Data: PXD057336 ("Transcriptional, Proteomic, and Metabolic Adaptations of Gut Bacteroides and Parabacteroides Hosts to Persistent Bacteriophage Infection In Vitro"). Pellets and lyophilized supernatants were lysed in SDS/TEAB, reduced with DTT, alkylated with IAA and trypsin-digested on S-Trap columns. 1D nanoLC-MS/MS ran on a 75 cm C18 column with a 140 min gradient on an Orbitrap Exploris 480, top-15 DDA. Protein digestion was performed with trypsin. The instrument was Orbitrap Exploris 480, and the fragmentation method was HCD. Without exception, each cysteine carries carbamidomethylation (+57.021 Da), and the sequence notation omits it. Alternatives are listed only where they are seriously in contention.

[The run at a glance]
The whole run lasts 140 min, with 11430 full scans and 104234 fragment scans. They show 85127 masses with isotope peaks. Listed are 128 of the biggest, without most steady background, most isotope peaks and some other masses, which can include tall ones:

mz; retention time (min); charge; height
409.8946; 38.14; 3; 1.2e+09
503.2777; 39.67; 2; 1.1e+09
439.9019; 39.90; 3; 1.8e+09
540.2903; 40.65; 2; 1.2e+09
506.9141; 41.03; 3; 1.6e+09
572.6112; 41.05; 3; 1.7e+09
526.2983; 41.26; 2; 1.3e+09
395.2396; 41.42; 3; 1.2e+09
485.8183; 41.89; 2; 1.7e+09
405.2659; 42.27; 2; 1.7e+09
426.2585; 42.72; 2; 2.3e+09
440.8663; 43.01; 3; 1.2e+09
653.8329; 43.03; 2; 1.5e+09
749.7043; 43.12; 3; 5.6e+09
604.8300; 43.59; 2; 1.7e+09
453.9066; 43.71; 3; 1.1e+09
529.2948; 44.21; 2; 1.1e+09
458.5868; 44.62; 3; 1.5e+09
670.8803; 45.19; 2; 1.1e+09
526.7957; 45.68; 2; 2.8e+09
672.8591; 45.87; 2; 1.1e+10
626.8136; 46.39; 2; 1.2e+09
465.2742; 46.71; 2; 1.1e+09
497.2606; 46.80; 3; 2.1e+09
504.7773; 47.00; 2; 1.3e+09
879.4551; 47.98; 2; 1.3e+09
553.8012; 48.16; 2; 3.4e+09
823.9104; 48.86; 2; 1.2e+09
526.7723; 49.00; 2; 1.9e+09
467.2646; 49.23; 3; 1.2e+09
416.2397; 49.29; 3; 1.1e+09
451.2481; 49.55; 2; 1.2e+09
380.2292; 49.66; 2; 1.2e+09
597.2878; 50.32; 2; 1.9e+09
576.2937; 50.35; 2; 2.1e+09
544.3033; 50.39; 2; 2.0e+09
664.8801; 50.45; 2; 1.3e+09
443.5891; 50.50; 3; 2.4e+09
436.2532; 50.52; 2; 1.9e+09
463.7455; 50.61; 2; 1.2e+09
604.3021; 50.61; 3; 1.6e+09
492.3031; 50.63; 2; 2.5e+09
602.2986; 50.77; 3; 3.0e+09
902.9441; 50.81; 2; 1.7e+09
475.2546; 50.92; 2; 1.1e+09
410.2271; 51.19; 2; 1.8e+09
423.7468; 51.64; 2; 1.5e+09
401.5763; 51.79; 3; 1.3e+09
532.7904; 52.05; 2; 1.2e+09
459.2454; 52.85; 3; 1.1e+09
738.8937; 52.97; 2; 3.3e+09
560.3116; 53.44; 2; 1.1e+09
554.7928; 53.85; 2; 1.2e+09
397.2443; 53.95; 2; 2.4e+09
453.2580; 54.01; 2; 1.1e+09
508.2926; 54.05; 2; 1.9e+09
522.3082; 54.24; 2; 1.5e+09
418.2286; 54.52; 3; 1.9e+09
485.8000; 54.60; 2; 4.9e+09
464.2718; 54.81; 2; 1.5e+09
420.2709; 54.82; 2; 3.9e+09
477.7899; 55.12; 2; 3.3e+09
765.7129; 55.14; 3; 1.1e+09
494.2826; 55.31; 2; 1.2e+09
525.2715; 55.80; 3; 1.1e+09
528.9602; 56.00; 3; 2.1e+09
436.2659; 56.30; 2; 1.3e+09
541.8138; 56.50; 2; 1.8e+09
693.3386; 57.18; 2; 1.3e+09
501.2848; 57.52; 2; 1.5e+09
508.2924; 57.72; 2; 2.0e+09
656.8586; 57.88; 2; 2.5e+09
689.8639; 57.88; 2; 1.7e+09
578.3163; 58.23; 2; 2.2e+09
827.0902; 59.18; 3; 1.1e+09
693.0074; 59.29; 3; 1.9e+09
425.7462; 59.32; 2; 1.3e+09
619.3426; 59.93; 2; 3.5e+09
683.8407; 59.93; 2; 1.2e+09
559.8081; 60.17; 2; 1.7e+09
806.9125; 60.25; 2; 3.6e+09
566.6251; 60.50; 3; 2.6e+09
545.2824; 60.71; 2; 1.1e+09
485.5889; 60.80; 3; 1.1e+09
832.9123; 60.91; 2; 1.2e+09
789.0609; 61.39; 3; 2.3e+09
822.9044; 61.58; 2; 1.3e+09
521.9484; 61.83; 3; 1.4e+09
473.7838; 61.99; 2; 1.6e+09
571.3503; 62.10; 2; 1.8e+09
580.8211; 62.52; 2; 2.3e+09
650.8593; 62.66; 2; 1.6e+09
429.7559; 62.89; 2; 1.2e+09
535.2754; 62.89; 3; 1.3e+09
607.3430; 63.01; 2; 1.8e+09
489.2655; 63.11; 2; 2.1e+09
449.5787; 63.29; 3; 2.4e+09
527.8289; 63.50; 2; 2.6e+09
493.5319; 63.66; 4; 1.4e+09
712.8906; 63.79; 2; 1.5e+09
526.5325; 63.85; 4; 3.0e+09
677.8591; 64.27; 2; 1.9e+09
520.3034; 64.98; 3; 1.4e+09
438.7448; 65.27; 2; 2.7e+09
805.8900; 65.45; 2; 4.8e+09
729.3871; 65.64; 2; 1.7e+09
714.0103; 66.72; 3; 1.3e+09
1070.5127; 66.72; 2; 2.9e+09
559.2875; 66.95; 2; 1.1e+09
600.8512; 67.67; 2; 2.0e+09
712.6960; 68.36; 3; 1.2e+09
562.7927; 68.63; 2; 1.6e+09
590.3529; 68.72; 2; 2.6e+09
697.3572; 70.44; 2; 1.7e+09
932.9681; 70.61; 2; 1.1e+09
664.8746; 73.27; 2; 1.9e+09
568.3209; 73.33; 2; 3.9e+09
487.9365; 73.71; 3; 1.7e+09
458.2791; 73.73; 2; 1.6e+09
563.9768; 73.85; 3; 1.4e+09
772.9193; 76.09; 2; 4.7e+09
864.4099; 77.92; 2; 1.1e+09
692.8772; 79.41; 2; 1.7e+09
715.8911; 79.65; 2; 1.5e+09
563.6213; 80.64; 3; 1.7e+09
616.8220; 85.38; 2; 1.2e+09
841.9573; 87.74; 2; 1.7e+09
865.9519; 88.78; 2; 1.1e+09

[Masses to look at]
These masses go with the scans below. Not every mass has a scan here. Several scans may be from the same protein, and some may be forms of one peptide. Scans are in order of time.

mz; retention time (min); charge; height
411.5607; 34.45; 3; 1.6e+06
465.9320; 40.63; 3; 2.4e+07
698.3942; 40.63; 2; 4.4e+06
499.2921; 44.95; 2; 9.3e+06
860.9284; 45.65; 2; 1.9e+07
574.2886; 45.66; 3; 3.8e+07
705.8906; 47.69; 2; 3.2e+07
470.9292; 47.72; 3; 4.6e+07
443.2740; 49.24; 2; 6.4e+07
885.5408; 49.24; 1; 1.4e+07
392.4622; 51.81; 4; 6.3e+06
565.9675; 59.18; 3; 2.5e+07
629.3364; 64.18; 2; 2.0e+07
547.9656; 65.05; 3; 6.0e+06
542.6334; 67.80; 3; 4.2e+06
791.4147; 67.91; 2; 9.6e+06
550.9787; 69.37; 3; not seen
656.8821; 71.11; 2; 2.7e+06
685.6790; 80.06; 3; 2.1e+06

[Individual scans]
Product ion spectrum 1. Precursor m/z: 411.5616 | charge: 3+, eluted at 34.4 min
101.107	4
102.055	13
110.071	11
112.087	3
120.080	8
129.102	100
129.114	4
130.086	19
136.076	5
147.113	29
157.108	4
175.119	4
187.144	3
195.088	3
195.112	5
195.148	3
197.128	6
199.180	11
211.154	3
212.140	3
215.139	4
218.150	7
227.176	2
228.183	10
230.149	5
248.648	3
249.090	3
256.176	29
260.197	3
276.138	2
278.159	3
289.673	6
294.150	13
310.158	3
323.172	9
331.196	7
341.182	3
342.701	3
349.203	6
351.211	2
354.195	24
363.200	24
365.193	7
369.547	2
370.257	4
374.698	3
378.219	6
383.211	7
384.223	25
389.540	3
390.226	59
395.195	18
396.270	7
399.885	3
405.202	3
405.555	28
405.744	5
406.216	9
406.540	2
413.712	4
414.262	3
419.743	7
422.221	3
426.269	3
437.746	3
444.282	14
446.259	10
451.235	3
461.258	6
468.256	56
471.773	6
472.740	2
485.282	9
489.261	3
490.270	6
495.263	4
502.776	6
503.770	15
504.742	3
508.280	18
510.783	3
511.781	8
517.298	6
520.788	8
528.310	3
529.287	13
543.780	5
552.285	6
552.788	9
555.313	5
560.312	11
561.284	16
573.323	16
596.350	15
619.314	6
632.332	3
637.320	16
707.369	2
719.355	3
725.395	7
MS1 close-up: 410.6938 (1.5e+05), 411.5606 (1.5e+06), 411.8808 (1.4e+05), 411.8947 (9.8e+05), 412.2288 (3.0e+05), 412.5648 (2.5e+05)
Best hit: RVPDKELTM(+15.99)K (0.99)
From: Alpha-2-macroglobulin (DWX27_08205, A0AAQ0LQL7, Bacteroides intestinalis)
Interpreted peaks:
- y(1), 147.113
- y(2), 294.150
- y(3), 395.195
- y(4), 508.280
- y(5), 637.320
- y(6)++, 383.211
- b(2), 256.176
- b(4), 468.256
- b(5), 596.350
- b(6), 725.395
- b(6)++, 363.200
- b(7)++, 419.743
- b(9)++, 543.780
- y(1)-H2O, 129.102
- y(1)-NH3, 130.086
- y(2)-CH4SO, 230.149
- y(2)-H2O, 276.138
- y(3)-CH4SO, 331.196
- y(4)-CH4SO, 444.282
- y(4)-H2O, 490.270
- y(5)-CH4SO, 573.323
- y(5)-H2O, 619.314
- y(5)-H2O++, 310.158
- y(6)-CH4SO++, 351.211
- y(6)-NH3++, 374.698
- b(2)-NH3++, 120.080
- b(4)-NH3, 451.235
- b(5)-H2O++, 289.673
- b(6)-H2O++, 354.195
- b(8)-H2O++, 461.258
- a(1), 129.114
- a(2), 228.183
- p-CH4SO+++, 390.226
- p-H2O+++, 405.555
- internal PDK, 341.182
- K immonium, 101.107
- E immonium, 102.055
- R-NH3 immonium, 112.087

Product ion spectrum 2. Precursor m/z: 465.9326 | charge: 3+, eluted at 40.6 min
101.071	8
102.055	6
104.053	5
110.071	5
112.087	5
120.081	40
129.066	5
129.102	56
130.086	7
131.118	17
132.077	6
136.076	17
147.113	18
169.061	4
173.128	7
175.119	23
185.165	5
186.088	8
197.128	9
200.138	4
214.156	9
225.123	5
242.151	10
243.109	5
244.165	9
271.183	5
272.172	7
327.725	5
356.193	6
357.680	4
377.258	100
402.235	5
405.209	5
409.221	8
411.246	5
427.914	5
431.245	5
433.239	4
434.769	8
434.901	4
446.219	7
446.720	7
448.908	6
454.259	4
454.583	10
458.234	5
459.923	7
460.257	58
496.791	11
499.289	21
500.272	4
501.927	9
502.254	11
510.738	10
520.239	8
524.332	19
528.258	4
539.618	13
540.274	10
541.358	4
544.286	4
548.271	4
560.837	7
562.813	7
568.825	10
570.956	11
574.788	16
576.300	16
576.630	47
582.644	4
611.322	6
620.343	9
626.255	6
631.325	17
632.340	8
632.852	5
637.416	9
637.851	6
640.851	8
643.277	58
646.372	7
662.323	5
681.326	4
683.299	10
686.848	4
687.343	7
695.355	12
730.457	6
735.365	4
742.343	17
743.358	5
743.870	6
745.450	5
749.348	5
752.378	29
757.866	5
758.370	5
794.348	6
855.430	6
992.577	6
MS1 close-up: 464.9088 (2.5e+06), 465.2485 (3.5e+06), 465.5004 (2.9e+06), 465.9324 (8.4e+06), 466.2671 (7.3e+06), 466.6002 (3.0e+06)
Best hit: NQREDVLLRPR (0.99)
From: Alpha-2-macroglobulin (DWX27_08205, A0AAQ0LQL7, Bacteroides intestinalis)
Interpreted peaks:
- y(1), 175.119
- y(2), 272.172
- y(4), 541.358
- y(4)++, 271.183
- y(5)++, 327.725
- y(6)++, 377.258
- y(7)++, 434.769
- y(8)++, 499.289
- b(2), 243.109
- b(4), 528.258
- b(5), 643.277
- b(6), 742.343
- b(7), 855.430
- b(9)++, 562.813
- y(3)-NH3, 411.246
- y(4)-NH3, 524.332
- y(5)-NH3, 637.416
- y(9)-NH3++, 568.825
- y(10)-NH3++, 632.852
- b(5)-NH3, 626.255
- p-H2O+++, 459.923
- p-NH3+++, 460.257
- Q immonium, 101.071
- E immonium, 102.055
- R-NH3 immonium, 112.087

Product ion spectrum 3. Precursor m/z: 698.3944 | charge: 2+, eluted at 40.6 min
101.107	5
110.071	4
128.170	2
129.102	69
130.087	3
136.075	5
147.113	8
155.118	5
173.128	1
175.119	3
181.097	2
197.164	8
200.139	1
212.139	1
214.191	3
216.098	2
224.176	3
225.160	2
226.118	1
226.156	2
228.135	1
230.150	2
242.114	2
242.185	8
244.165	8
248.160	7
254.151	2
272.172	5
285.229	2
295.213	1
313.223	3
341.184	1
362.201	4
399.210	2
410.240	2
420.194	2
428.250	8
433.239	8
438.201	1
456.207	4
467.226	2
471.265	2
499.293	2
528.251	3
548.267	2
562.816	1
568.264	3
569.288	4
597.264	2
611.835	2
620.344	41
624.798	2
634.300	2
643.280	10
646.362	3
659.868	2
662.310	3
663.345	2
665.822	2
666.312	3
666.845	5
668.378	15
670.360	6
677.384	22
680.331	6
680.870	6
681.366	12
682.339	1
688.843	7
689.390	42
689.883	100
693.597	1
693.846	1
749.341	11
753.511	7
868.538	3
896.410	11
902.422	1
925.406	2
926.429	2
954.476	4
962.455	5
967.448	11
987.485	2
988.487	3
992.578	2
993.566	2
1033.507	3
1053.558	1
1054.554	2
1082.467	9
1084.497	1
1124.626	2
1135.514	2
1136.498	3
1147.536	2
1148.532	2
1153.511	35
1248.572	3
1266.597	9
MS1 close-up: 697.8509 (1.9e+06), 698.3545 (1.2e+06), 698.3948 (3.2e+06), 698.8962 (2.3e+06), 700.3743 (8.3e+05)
Same neutral mass as scan 2, in a different charge state and at about the same time. Shared peaks include scan 2's b(4), b(5), b(9)++, y(1), y(2) and y(8)++.
Best hit: NQREDVLLRPR (0.85)
From: Alpha-2-macroglobulin (DWX27_08205, A0AAQ0LQL7, Bacteroides intestinalis)
Interpreted peaks:
- y(1), 175.119
- y(2), 272.172
- y(6), 753.511
- y(7), 868.538
- y(8)++, 499.293
- b(3), 399.210
- b(4), 528.251
- b(5), 643.280
- b(9), 1124.626
- b(9)++, 562.816
- p-H2O++, 689.390
- p-NH3++, 689.883

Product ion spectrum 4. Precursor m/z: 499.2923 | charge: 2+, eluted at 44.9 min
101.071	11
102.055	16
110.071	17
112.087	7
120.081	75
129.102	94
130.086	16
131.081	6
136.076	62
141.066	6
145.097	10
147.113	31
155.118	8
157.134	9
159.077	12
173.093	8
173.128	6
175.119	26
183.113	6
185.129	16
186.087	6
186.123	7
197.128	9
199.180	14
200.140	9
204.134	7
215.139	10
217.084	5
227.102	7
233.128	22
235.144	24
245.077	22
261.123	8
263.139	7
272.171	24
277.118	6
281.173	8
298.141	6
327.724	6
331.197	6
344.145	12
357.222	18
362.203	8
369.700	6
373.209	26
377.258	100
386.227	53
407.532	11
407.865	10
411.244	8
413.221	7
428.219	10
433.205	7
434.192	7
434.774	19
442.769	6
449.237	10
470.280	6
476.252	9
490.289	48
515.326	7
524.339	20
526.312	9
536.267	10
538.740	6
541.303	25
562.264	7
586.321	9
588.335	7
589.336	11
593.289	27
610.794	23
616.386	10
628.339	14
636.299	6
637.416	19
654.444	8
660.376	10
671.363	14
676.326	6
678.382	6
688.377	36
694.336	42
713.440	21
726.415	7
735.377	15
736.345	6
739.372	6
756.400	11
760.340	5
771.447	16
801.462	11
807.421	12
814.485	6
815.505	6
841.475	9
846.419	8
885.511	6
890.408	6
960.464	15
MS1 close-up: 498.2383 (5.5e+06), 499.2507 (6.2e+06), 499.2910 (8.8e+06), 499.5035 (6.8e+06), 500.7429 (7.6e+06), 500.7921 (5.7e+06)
Compared with scan 3, the neutral mass is about 398.20 Da lighter. The peaks in common include that scan's y(1) and y(2). Shifted by that mass: scan 3's b(5) to 245.077 (b(2) here), b(9) to 726.415 (b(6) here).
Best hit: EDVLLRPR (0.95)
From: Alpha-2-macroglobulin (DWX27_08205, A0AAQ0LQL7, Bacteroides intestinalis)
Interpreted peaks:
- y(1), 175.119
- y(2), 272.171
- y(5), 654.444
- y(5)++, 327.724
- y(6)++, 377.258
- y(7)++, 434.774
- b(2), 245.077
- b(3), 344.145
- b(6), 726.415
- y(3)-NH3, 411.244
- y(5)-NH3, 637.416
- a(1), 102.055
- a(2), 217.084
- p-H2O++, 490.289
- R-NH3 immonium, 112.087
Further peaks fit a co-eluting peptide: AKEFIANPYNDETKPEK (4+), giving y(1) 147.113, b(2) 200.140, y(3) 373.209, b(4) 476.252, b(5) 589.336, b(6) 660.376, y(7) 846.419, y(8) 960.464

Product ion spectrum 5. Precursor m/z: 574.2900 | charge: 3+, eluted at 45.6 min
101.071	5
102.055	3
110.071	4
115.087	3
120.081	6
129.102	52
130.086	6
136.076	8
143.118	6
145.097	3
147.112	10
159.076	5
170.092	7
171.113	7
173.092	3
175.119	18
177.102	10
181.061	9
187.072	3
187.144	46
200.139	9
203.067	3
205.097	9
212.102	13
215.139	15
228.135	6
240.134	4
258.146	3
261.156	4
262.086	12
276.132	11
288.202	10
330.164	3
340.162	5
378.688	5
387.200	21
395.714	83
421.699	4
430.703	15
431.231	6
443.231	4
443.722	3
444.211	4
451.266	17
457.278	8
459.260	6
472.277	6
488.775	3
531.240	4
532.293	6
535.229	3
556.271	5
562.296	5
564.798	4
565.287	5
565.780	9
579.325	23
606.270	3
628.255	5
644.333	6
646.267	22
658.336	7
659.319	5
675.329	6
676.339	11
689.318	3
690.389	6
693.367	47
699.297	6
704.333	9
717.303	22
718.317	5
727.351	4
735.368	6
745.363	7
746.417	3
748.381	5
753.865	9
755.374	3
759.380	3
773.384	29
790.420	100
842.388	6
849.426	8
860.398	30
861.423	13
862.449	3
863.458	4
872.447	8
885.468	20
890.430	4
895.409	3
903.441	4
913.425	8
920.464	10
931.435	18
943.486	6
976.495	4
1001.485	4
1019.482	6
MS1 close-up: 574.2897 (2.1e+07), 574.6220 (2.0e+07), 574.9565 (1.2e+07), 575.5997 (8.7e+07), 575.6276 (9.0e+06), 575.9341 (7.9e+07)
Best hit: TLKEGESDAPNQYLR (0.99)
From: Alpha-2-macroglobulin (DWX27_08205, A0AAQ0LQL7, Bacteroides intestinalis)
Interpreted peaks:
- y(1), 175.119
- y(2), 288.202
- y(3), 451.266
- y(4), 579.325
- y(5), 693.367
- y(6), 790.420
- y(6)++, 395.714
- y(7)++, 431.231
- y(13)++, 753.865
- b(2), 215.139
- b(4), 472.277
- b(6), 658.336
- b(8), 860.398
- b(8)++, 430.703
- b(9), 931.435
- y(4)-NH3, 562.296
- y(5)-NH3, 676.339
- y(6)-NH3++, 387.200
- b(8)-H2O, 842.388
- b(8)-H2O++, 421.699
- b(9)-H2O, 913.425
- a(2), 187.144
- a(9), 903.441
- internal EG-CO, 159.076
- internal EG, 187.072
- internal SD, 203.067
- internal PN, 212.102
- internal KE-H2O, 240.134
- internal KE, 258.146
- internal PNQ, 340.162
- internal KEGE, 444.211
- Q immonium, 101.071
- E immonium, 102.055
- Y immonium, 136.076

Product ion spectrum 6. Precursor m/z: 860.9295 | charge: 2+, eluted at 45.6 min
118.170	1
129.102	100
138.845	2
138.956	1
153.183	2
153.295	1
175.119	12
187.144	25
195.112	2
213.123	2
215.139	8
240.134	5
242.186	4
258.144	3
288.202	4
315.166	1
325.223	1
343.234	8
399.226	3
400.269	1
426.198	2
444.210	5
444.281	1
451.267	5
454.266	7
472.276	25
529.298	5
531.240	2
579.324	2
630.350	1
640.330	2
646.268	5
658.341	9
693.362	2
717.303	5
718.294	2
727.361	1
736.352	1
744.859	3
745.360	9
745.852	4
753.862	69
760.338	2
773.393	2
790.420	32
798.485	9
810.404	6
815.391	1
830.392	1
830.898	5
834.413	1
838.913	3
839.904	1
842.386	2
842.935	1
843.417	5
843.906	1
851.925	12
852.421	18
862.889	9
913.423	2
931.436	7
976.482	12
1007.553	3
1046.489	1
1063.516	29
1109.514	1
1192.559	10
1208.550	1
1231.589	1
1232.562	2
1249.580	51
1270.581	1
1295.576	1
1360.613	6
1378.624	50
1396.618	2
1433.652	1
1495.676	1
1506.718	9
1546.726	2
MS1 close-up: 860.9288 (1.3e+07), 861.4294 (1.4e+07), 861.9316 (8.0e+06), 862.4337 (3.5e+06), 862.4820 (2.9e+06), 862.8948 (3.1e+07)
The same neutral mass as scan 5, in a different charge state and at about the same time. Recurring here: that scan's b(9), y(1), y(2), y(3), y(4), y(5), y(6) and y(13)++.
Best hit: TLKEGESDAPNQYLR (0.99)
From: Alpha-2-macroglobulin (DWX27_08205, A0AAQ0LQL7, Bacteroides intestinalis)
Interpreted peaks:
- y(1), 175.119
- y(2), 288.202
- y(3), 451.267
- y(4), 579.324
- y(5), 693.362
- y(6), 790.420
- y(8), 976.482
- y(9), 1063.516
- y(10), 1192.559
- y(11), 1249.580
- y(12), 1378.624
- y(13), 1506.718
- y(13)++, 753.862
- y(14)++, 810.404
- b(2), 215.139
- b(3), 343.234
- b(4), 472.276
- b(5), 529.298
- b(6), 658.341
- b(9), 931.436
- b(12), 1270.581
- b(13), 1433.652
- b(14), 1546.726
- y(6)-NH3, 773.393
- y(9)-NH3, 1046.489
- y(11)-NH3, 1232.562
- y(12)-H2O, 1360.613
- y(13)-H2O++, 744.859
- b(3)-H2O, 325.223
- b(4)-H2O, 454.266
- b(6)-H2O, 640.330
- b(7)-H2O, 727.361
- b(8)-H2O, 842.386
- b(9)-H2O, 913.423
- a(2), 187.144
- a(4), 444.281
- p-H2O++, 851.925
- p-NH3++, 852.421
- internal KE-H2O, 240.134
- internal LK, 242.186
- internal KE, 258.144
- internal KEG, 315.166
- internal KEGE, 444.210

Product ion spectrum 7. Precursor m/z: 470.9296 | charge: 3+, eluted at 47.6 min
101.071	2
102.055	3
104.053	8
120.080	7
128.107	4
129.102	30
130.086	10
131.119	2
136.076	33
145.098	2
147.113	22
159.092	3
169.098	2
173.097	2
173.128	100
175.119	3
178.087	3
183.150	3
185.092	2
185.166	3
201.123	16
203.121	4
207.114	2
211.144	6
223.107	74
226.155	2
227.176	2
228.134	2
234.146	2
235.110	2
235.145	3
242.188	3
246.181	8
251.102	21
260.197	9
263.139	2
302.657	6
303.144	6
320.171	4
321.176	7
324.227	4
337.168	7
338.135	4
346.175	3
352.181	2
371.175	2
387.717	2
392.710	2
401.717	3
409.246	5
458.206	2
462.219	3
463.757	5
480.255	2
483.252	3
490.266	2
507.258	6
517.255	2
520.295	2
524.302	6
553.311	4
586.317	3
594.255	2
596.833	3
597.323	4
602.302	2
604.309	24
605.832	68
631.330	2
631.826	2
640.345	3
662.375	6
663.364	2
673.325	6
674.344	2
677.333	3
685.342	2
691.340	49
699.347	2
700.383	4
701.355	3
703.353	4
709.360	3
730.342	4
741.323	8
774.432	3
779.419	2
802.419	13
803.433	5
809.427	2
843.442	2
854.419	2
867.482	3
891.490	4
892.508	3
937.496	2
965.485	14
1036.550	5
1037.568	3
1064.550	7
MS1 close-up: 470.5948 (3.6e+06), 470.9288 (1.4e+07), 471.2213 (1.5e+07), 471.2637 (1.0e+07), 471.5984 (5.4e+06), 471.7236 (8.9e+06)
Best hit: SLYRPGQTVYVK (0.99)
From: Alpha-2-macroglobulin (DWX27_08205, A0AAQ0LQL7, Bacteroides intestinalis)
Interpreted peaks:
- y(1), 147.113
- y(2), 246.181
- y(3), 409.246
- y(8), 891.490
- y(9)++, 524.302
- y(10)++, 605.832
- y(11)++, 662.375
- b(2), 201.123
- b(7), 802.419
- b(7)++, 401.717
- y(1)-H2O, 129.102
- y(1)-NH3, 130.086
- y(10)-H2O++, 596.833
- y(10)-NH3++, 597.323
- b(3)-H2O, 346.175
- b(7)-H2O++, 392.710
- a(2), 173.128
- Q immonium, 101.071
- Y immonium, 136.076
Further peaks fit a co-eluting peptide: SYSPWSSK (2+), giving y(2) 234.146, b(2) 251.102, y(3) 321.176, b(3) 338.135, y(4) 507.258, y(5) 604.309, y(6) 691.340

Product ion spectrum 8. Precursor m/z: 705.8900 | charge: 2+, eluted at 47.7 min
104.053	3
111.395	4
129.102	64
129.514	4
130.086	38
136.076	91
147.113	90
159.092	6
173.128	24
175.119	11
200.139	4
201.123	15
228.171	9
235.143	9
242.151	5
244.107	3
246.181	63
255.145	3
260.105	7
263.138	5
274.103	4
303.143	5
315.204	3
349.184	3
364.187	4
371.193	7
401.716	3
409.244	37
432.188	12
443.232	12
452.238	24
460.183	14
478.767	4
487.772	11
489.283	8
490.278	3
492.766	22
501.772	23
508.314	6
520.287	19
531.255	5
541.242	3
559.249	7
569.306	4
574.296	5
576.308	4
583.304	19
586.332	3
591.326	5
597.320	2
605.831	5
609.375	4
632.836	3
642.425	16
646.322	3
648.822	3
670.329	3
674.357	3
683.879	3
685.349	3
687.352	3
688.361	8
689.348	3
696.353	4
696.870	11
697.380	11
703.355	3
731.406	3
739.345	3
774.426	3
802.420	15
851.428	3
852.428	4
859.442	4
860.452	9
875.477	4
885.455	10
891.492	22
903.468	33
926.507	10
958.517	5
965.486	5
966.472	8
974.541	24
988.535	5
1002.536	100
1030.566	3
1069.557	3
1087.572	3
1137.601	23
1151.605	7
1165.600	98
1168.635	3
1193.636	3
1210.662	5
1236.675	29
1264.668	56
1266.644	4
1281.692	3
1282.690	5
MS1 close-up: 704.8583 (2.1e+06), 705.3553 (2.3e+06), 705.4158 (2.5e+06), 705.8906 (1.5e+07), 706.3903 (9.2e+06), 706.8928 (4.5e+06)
Same neutral mass as scan 7, in a different charge state and at about the same time. Shared peaks include that scan's b(2), b(7), b(7)++, y(1), y(2), y(3), y(8) and y(10)++.
Best hit: SLYRPGQTVYVK (0.99)
From: Alpha-2-macroglobulin (DWX27_08205, A0AAQ0LQL7, Bacteroides intestinalis)
Interpreted peaks:
- y(1), 147.113
- y(2), 246.181
- y(3), 409.244
- y(4), 508.314
- y(8), 891.492
- y(10), 1210.662
- y(10)++, 605.831
- b(2), 201.123
- b(3), 364.187
- b(4), 520.287
- b(6), 674.357
- b(7), 802.420
- b(7)++, 401.716
- b(8), 903.468
- b(8)++, 452.238
- b(9), 1002.536
- b(9)++, 501.772
- b(10), 1165.600
- b(10)++, 583.304
- b(11), 1264.668
- b(11)++, 632.836
- y(1)-H2O, 129.102
- y(1)-NH3, 130.086
- y(2)-H2O, 228.171
- y(9)-NH3, 1030.566
- y(10)-NH3, 1193.636
- y(10)-NH3++, 597.320
- b(8)-H2O, 885.455
- b(8)-H2O++, 443.232
- b(9)-H2O++, 492.766
- b(10)-H2O++, 574.296
- a(2), 173.128
- a(7), 774.426
- a(8), 875.477
- a(9), 974.541
- a(10), 1137.601
- a(11), 1236.675
- p-NH3++, 697.380
- internal VY-CO, 235.143
- internal VY, 263.138
- internal PGQTVY, 646.322
- Y immonium, 136.076

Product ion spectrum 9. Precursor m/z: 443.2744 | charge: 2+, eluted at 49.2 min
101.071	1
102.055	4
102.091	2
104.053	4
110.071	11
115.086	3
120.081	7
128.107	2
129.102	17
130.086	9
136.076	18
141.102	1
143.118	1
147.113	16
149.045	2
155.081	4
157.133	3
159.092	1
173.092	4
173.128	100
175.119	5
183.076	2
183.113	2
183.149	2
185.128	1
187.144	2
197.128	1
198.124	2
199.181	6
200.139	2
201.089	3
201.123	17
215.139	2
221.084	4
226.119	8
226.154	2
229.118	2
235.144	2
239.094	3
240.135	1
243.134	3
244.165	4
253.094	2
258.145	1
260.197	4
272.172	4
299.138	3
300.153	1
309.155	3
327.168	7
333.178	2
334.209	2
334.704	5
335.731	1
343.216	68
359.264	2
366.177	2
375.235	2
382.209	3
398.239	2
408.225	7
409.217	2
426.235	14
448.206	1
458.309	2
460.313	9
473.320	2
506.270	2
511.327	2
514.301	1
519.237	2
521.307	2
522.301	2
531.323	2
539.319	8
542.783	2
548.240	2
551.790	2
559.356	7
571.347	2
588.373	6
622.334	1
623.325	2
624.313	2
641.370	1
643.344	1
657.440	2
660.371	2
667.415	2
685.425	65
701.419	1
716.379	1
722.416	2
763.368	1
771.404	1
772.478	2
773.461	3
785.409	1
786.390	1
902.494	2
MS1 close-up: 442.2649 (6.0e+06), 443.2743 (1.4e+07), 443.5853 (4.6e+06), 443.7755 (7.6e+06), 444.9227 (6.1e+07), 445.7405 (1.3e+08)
Best hit: SLPQTVIK (0.99)
From: Alpha-2-macroglobulin (DWX27_08205, A0AAQ0LQL7, Bacteroides intestinalis)
Interpreted peaks:
- y(1), 147.113
- y(2), 260.197
- y(3), 359.264
- y(4), 460.313
- y(5), 588.373
- y(6), 685.425
- y(6)++, 343.216
- b(2), 201.123
- b(4), 426.235
- y(1)-H2O, 129.102
- y(1)-NH3, 130.086
- y(5)-NH3, 571.347
- y(6)-H2O, 667.415
- y(6)-H2O++, 334.209
- y(6)-NH3++, 334.704
- b(2)-H2O, 183.113
- b(4)-H2O, 408.225
- b(7)-NH3, 722.416
- a(2), 173.128
- a(4), 398.239
- internal PQ-CO, 198.124
- internal PQ, 226.119
- internal PQT-H2O, 309.155
- internal PQT, 327.168
- internal PQTVI, 539.319
- Q immonium, 101.071

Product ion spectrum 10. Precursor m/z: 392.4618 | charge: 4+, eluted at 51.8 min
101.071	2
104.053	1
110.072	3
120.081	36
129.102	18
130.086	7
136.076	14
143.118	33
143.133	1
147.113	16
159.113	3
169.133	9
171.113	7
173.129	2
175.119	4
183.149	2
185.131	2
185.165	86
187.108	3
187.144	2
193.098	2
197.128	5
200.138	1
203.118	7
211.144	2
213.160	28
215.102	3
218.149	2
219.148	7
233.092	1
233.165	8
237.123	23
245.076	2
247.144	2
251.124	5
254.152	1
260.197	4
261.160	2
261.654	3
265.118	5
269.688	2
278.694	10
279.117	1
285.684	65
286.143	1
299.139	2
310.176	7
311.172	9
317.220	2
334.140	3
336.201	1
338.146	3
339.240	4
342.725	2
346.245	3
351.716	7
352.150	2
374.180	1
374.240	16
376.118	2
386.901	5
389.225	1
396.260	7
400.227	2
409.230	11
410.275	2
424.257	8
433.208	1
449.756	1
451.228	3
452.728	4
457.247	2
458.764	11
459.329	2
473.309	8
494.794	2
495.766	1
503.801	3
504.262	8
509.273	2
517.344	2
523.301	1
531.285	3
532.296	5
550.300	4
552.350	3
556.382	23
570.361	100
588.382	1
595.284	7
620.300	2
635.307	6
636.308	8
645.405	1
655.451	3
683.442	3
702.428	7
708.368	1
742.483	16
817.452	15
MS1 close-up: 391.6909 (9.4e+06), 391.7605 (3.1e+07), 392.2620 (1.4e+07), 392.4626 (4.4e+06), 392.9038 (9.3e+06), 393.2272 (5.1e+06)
Best hit: AEHLVLPRPEDYK (0.90)
From: Alpha-2-macroglobulin (DWX27_08205, A0AAQ0LQL7, Bacteroides intestinalis)
Interpreted peaks:
- y(1), 147.113
- y(2), 310.176
- y(7)++, 452.728
- y(8)++, 509.273
- b(3), 338.146
- b(4), 451.228
- b(5), 550.300
- b(8)++, 458.764
- y(1)-H2O, 129.102
- y(1)-NH3, 130.086
- b(5)-H2O, 532.296
- H immonium, 110.072
- Y immonium, 136.076
Further peaks fit a co-eluting peptide: IFVDGGATLKR (3+), giving y(1) 175.119, b(2) 261.160, y(4) 517.344, y(5) 588.382, y(6) 645.405, y(7) 702.428, y(8) 817.452

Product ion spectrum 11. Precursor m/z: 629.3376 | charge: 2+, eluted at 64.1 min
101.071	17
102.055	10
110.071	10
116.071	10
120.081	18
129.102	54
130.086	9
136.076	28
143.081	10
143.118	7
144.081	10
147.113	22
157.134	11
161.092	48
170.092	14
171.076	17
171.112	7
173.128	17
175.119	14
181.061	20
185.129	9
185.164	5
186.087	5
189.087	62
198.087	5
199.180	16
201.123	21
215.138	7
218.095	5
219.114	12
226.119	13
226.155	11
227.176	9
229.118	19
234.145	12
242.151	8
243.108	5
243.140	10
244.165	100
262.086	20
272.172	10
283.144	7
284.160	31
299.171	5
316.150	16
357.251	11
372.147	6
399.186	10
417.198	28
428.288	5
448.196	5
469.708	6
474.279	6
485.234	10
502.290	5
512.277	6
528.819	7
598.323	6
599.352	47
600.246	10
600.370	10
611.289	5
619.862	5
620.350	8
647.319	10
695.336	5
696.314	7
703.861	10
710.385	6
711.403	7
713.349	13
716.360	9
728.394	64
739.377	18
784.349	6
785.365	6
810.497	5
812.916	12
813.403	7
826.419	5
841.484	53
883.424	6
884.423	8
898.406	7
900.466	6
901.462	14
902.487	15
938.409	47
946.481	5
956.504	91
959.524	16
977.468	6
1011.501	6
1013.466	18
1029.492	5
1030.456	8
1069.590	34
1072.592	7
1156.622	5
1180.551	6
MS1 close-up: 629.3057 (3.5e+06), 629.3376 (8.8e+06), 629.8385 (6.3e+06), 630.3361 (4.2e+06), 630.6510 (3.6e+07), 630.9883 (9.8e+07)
Best hit: TSLDLEGNALPK (0.99)
From: Alpha-2-macroglobulin (DWX27_08205, A0AAQ0LQL7, Bacteroides intestinalis)
Interpreted peaks:
- y(1), 147.113
- y(2), 244.165
- y(3), 357.251
- y(4), 428.288
- y(6), 599.352
- y(7), 728.394
- y(8), 841.484
- y(9), 956.504
- y(10), 1069.590
- y(11), 1156.622
- b(2), 189.087
- b(4), 417.198
- y(1)-H2O, 129.102
- y(1)-NH3, 130.086
- y(2)-H2O, 226.155
- y(7)-H2O, 710.385
- b(2)-H2O, 171.076
- b(3)-H2O, 284.160
- b(4)-H2O, 399.186
- b(5)-H2O, 512.277
- b(9)-H2O, 883.424
- a(2), 161.092
- internal AL-CO, 157.134
- internal SL-CO, 173.128
- internal AL, 185.129
- internal NA, 186.087
- internal SL, 201.123
- internal LD, 229.118
- internal GNA, 243.108
- internal NAL, 299.171
- internal SLD, 316.150
- E immonium, 102.055

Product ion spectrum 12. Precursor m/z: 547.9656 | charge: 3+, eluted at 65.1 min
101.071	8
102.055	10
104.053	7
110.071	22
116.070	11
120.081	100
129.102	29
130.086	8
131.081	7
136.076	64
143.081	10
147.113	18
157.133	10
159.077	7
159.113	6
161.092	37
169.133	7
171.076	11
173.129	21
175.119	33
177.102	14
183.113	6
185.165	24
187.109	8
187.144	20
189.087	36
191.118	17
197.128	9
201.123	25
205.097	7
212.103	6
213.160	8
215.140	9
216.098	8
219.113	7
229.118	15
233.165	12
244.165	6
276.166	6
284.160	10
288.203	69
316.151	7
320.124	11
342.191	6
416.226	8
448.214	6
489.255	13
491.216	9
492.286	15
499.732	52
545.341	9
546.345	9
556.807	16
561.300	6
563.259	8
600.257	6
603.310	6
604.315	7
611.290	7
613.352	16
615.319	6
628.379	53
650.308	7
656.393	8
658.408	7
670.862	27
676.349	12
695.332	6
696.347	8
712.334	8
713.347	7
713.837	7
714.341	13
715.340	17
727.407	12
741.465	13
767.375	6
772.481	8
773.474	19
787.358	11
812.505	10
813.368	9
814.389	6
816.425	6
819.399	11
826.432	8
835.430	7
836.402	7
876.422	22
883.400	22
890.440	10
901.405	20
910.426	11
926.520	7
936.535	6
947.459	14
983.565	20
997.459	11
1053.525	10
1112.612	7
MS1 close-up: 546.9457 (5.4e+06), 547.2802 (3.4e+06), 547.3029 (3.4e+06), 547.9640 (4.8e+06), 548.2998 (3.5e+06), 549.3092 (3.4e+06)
Compared with scan 11, this peptide measures about 384.21 Da heavier. Shared peaks include that scan's b(2). Moved by the same mass: that scan's y(2) to 628.379 (y(5) here), y(3) to 741.465 (y(6) here), y(4) to 812.505 (y(7) here), y(6) to 983.565 (y(9) here), y(7) to 1112.612 (y(10) here).
Best hit: TSLDLEGNALPKDIR (0.99)
From: Alpha-2-macroglobulin (DWX27_08205, A0AAQ0LQL7, Bacteroides intestinalis)
Interpreted peaks:
- y(1), 175.119
- y(2), 288.203
- y(5), 628.379
- y(6), 741.465
- y(7), 812.505
- y(9), 983.565
- y(9)++, 492.286
- y(10), 1112.612
- y(10)++, 556.807
- y(11)++, 613.352
- y(12)++, 670.862
- y(13)++, 727.407
- b(2), 189.087
- b(2)-H2O, 171.076
- b(3)-H2O, 284.160
- b(8)-NH3, 813.368
- a(2), 161.092
- internal SLD, 316.151
- E immonium, 102.055

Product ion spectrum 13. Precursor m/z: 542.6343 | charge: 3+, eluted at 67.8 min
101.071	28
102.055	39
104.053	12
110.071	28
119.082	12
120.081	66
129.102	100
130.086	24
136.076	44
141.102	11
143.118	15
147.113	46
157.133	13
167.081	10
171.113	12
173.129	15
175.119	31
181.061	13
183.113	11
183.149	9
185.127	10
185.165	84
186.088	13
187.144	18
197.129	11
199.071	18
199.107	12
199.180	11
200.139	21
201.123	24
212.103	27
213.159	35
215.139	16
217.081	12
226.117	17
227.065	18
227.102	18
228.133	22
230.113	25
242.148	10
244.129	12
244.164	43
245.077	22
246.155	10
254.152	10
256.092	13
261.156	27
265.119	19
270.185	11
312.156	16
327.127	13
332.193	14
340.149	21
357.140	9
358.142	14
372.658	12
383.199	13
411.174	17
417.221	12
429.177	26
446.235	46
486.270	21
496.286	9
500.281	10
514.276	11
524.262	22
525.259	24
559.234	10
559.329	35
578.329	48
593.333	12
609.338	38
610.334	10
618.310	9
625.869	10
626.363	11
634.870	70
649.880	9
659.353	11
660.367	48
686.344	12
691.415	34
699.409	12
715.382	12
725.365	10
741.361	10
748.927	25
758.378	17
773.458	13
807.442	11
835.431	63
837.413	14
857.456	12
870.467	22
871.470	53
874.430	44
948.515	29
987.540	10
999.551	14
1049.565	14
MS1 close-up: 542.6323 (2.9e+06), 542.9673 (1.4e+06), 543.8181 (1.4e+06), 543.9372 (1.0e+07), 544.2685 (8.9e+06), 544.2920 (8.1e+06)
Best hit: EDILRPELTLNANK (0.99)
From: Alpha-2-macroglobulin (DWX27_08205, A0AAQ0LQL7, Bacteroides intestinalis)
Interpreted peaks:
- y(1), 147.113
- y(2), 261.156
- y(3), 332.193
- y(4), 446.235
- y(5), 559.329
- y(6), 660.367
- y(7), 773.458
- y(9), 999.551
- y(9)++, 500.281
- y(10)++, 578.329
- y(11)++, 634.870
- y(12)++, 691.415
- y(13)++, 748.927
- b(2), 245.077
- y(1)-H2O, 129.102
- y(1)-NH3, 130.086
- y(2)-NH3, 244.129
- y(11)-H2O++, 625.869
- y(11)-NH3++, 626.363
- b(2)-H2O, 227.065
- b(3)-H2O, 340.149
- b(5)-H2O, 609.338
- b(7)-H2O, 835.431
- b(8)-H2O, 948.515
- b(9)-H2O, 1049.565
- a(1), 102.055
- a(2), 217.081
- internal LRPE, 496.286

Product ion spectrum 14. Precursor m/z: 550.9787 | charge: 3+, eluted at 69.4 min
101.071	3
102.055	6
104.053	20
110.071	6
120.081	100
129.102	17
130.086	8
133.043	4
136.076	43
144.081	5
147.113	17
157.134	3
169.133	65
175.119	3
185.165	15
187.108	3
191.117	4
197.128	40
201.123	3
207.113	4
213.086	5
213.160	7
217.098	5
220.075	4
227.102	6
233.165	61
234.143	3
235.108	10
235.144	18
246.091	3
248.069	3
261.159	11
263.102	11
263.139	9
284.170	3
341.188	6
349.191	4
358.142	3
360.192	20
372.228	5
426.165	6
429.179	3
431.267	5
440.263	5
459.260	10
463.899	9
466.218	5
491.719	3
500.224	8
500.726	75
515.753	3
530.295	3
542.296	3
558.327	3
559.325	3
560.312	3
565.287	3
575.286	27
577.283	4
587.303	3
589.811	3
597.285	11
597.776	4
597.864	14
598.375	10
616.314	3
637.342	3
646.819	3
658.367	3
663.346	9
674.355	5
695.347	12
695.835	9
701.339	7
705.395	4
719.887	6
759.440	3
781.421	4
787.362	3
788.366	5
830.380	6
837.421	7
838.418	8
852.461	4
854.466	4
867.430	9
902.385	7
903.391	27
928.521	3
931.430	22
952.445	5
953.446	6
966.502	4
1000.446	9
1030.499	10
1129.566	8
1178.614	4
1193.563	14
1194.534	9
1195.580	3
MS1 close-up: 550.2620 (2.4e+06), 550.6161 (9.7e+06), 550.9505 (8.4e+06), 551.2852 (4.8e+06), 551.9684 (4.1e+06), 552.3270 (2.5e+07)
Best hit: IVLFSYTDNRPVVK (0.90)
From: Alpha-2-macroglobulin (DWX27_08205, A0AAQ0LQL7, Bacteroides intestinalis)
Interpreted peaks:
- y(1), 147.113
- y(8), 928.521
- y(10), 1178.614
- y(10)++, 589.811
- y(11)++, 663.346
- y(12)++, 719.887
- b(2), 213.160
- y(1)-H2O, 129.102
- y(1)-NH3, 130.086
- b(6)-H2O, 705.395
- a(2), 185.165
- F immonium, 120.081
- Y immonium, 136.076
Further peaks fit a co-eluting peptide: FIPVYVTENM(+15.99)VGHK (3+), giving b(2) 261.159, y(2) 284.170, y(4) 440.263, y(6) 701.339, y(7) 830.380, y(8) 931.430, y(9) 1030.499, y(10) 1193.563

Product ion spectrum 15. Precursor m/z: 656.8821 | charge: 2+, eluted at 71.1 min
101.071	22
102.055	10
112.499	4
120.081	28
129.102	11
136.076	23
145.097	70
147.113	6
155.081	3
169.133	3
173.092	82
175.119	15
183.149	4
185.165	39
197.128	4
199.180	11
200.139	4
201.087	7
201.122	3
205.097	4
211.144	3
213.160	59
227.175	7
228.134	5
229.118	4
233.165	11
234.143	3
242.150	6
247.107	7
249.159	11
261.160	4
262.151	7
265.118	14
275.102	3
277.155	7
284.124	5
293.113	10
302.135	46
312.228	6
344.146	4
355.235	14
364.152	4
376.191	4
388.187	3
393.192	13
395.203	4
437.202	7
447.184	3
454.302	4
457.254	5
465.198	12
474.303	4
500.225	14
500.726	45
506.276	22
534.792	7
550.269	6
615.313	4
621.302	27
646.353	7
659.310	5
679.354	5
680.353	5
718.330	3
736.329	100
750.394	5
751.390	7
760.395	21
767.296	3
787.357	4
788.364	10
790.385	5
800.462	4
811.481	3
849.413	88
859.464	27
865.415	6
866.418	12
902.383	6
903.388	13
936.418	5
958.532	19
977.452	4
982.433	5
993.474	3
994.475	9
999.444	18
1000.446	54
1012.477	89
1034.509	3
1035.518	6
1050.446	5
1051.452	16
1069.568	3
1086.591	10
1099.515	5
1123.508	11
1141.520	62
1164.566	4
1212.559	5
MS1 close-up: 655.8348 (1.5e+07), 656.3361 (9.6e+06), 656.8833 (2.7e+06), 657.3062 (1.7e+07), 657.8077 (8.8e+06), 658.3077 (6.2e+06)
Best hit: LLQVVNGDSLVR (0.90)
From: Alpha-2-macroglobulin (DWX27_08205, A0AAQ0LQL7, Bacteroides intestinalis)
Interpreted peaks:
- y(1), 175.119
- y(4), 474.303
- y(6), 646.353
- y(7), 760.395
- y(8), 859.464
- y(9), 958.532
- y(10), 1086.591
- b(2), 227.175
- b(3), 355.235
- b(4), 454.302
- y(10)-NH3, 1069.568
- y(10)-H2O++, 534.792
- a(2), 199.180
- Q immonium, 101.071
Further peaks fit a co-eluting peptide: TAEYIDDIMSR (2+), giving b(2) 173.092, y(2) 262.151, b(3) 302.135, y(3) 393.192, b(4) 465.198, y(4) 506.276, y(5) 621.302, y(6) 736.329, y(7) 849.413, y(8) 1012.477, y(9) 1141.520, y(10) 1212.559

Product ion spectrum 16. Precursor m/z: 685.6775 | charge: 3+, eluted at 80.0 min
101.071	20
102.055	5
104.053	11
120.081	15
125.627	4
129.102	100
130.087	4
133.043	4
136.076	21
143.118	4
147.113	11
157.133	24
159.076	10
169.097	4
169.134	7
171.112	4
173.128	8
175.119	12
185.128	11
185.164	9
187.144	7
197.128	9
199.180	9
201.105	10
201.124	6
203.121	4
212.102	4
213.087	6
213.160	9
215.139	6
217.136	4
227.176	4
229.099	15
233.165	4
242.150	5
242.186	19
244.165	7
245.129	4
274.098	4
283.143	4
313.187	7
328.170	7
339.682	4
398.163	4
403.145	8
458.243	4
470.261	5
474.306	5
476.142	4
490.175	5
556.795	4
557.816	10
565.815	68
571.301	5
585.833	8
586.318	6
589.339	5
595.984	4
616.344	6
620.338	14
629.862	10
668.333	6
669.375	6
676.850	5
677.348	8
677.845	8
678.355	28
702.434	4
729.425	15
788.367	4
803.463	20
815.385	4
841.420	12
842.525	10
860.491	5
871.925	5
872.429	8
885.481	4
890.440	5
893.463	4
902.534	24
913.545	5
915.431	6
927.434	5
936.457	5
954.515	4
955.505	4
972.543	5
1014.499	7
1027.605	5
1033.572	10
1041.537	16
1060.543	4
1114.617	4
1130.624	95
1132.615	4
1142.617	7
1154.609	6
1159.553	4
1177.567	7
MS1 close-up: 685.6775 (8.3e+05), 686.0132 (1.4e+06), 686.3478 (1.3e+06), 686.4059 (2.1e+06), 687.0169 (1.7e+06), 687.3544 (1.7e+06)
Best hit: ALQLCDEAISLYPDYKR (0.99)
From: Alpha-2-macroglobulin (DWX27_08205, A0AAQ0LQL7, Bacteroides intestinalis)
Interpreted peaks:
- y(1), 175.119
- y(5), 678.355
- y(5)++, 339.682
- y(6), 841.420
- y(8), 1041.537
- y(13)++, 815.385
- y(14)++, 871.925
- b(2), 185.128
- b(3), 313.187
- b(9), 1014.499
- y(15)-NH3++, 927.434
- a(2), 157.133
- Q immonium, 101.071
- E immonium, 102.055
- C(cam) immonium, 133.043
- Y immonium, 136.076
- y(14)++ isotope, 872.429
Further peaks fit a co-eluting peptide: LKPMVTLDSVLR (2+), giving b(2) 242.186, y(4) 474.306, y(7) 803.463, y(8) 902.534, y(9) 1033.572, y(10) 1130.624

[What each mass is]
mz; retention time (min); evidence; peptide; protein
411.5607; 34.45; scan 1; RVPDKELTM(+15.99)K; Alpha-2-macroglobulin (A0AAQ0LQL7)
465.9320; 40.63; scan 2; NQREDVLLRPR; Alpha-2-macroglobulin (A0AAQ0LQL7)
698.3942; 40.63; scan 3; NQREDVLLRPR; Alpha-2-macroglobulin (A0AAQ0LQL7)
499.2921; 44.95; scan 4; EDVLLRPR; Alpha-2-macroglobulin (A0AAQ0LQL7)
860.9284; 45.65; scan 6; TLKEGESDAPNQYLR; Alpha-2-macroglobulin (A0AAQ0LQL7)
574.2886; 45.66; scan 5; TLKEGESDAPNQYLR; Alpha-2-macroglobulin (A0AAQ0LQL7)
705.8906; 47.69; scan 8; SLYRPGQTVYVK; Alpha-2-macroglobulin (A0AAQ0LQL7)
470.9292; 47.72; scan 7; SLYRPGQTVYVK; Alpha-2-macroglobulin (A0AAQ0LQL7)
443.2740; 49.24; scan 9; SLPQTVIK; Alpha-2-macroglobulin (A0AAQ0LQL7)
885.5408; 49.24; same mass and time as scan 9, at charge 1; SLPQTVIK; Alpha-2-macroglobulin (A0AAQ0LQL7)
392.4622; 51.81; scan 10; AEHLVLPRPEDYK; Alpha-2-macroglobulin (A0AAQ0LQL7)
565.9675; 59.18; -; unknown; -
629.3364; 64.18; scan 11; TSLDLEGNALPK; Alpha-2-macroglobulin (A0AAQ0LQL7)
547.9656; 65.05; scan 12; TSLDLEGNALPKDIR; Alpha-2-macroglobulin (A0AAQ0LQL7)
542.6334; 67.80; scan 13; EDILRPELTLNANK; Alpha-2-macroglobulin (A0AAQ0LQL7)
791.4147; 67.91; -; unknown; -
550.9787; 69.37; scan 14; IVLFSYTDNRPVVK; Alpha-2-macroglobulin (A0AAQ0LQL7)
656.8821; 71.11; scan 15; LLQVVNGDSLVR; Alpha-2-macroglobulin (A0AAQ0LQL7)
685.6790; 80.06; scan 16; ALQLCDEAISLYPDYKR; Alpha-2-macroglobulin (A0AAQ0LQL7)

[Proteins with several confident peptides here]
- Scans 1, 2, 3, 4, 5, 6, 7, 8, 9, 10, 11, 12, 13, 14, 15 and 16: 13 peptides of Alpha-2-macroglobulin (DWX27_08205, A0AAQ0LQL7, Bacteroides intestinalis). These scans cover residues 42-49, 132-146, 257-282, 317-333, 342-355, 408-420, 568-579, 817-828, 872-885 and 975-984 of its 1926 residues.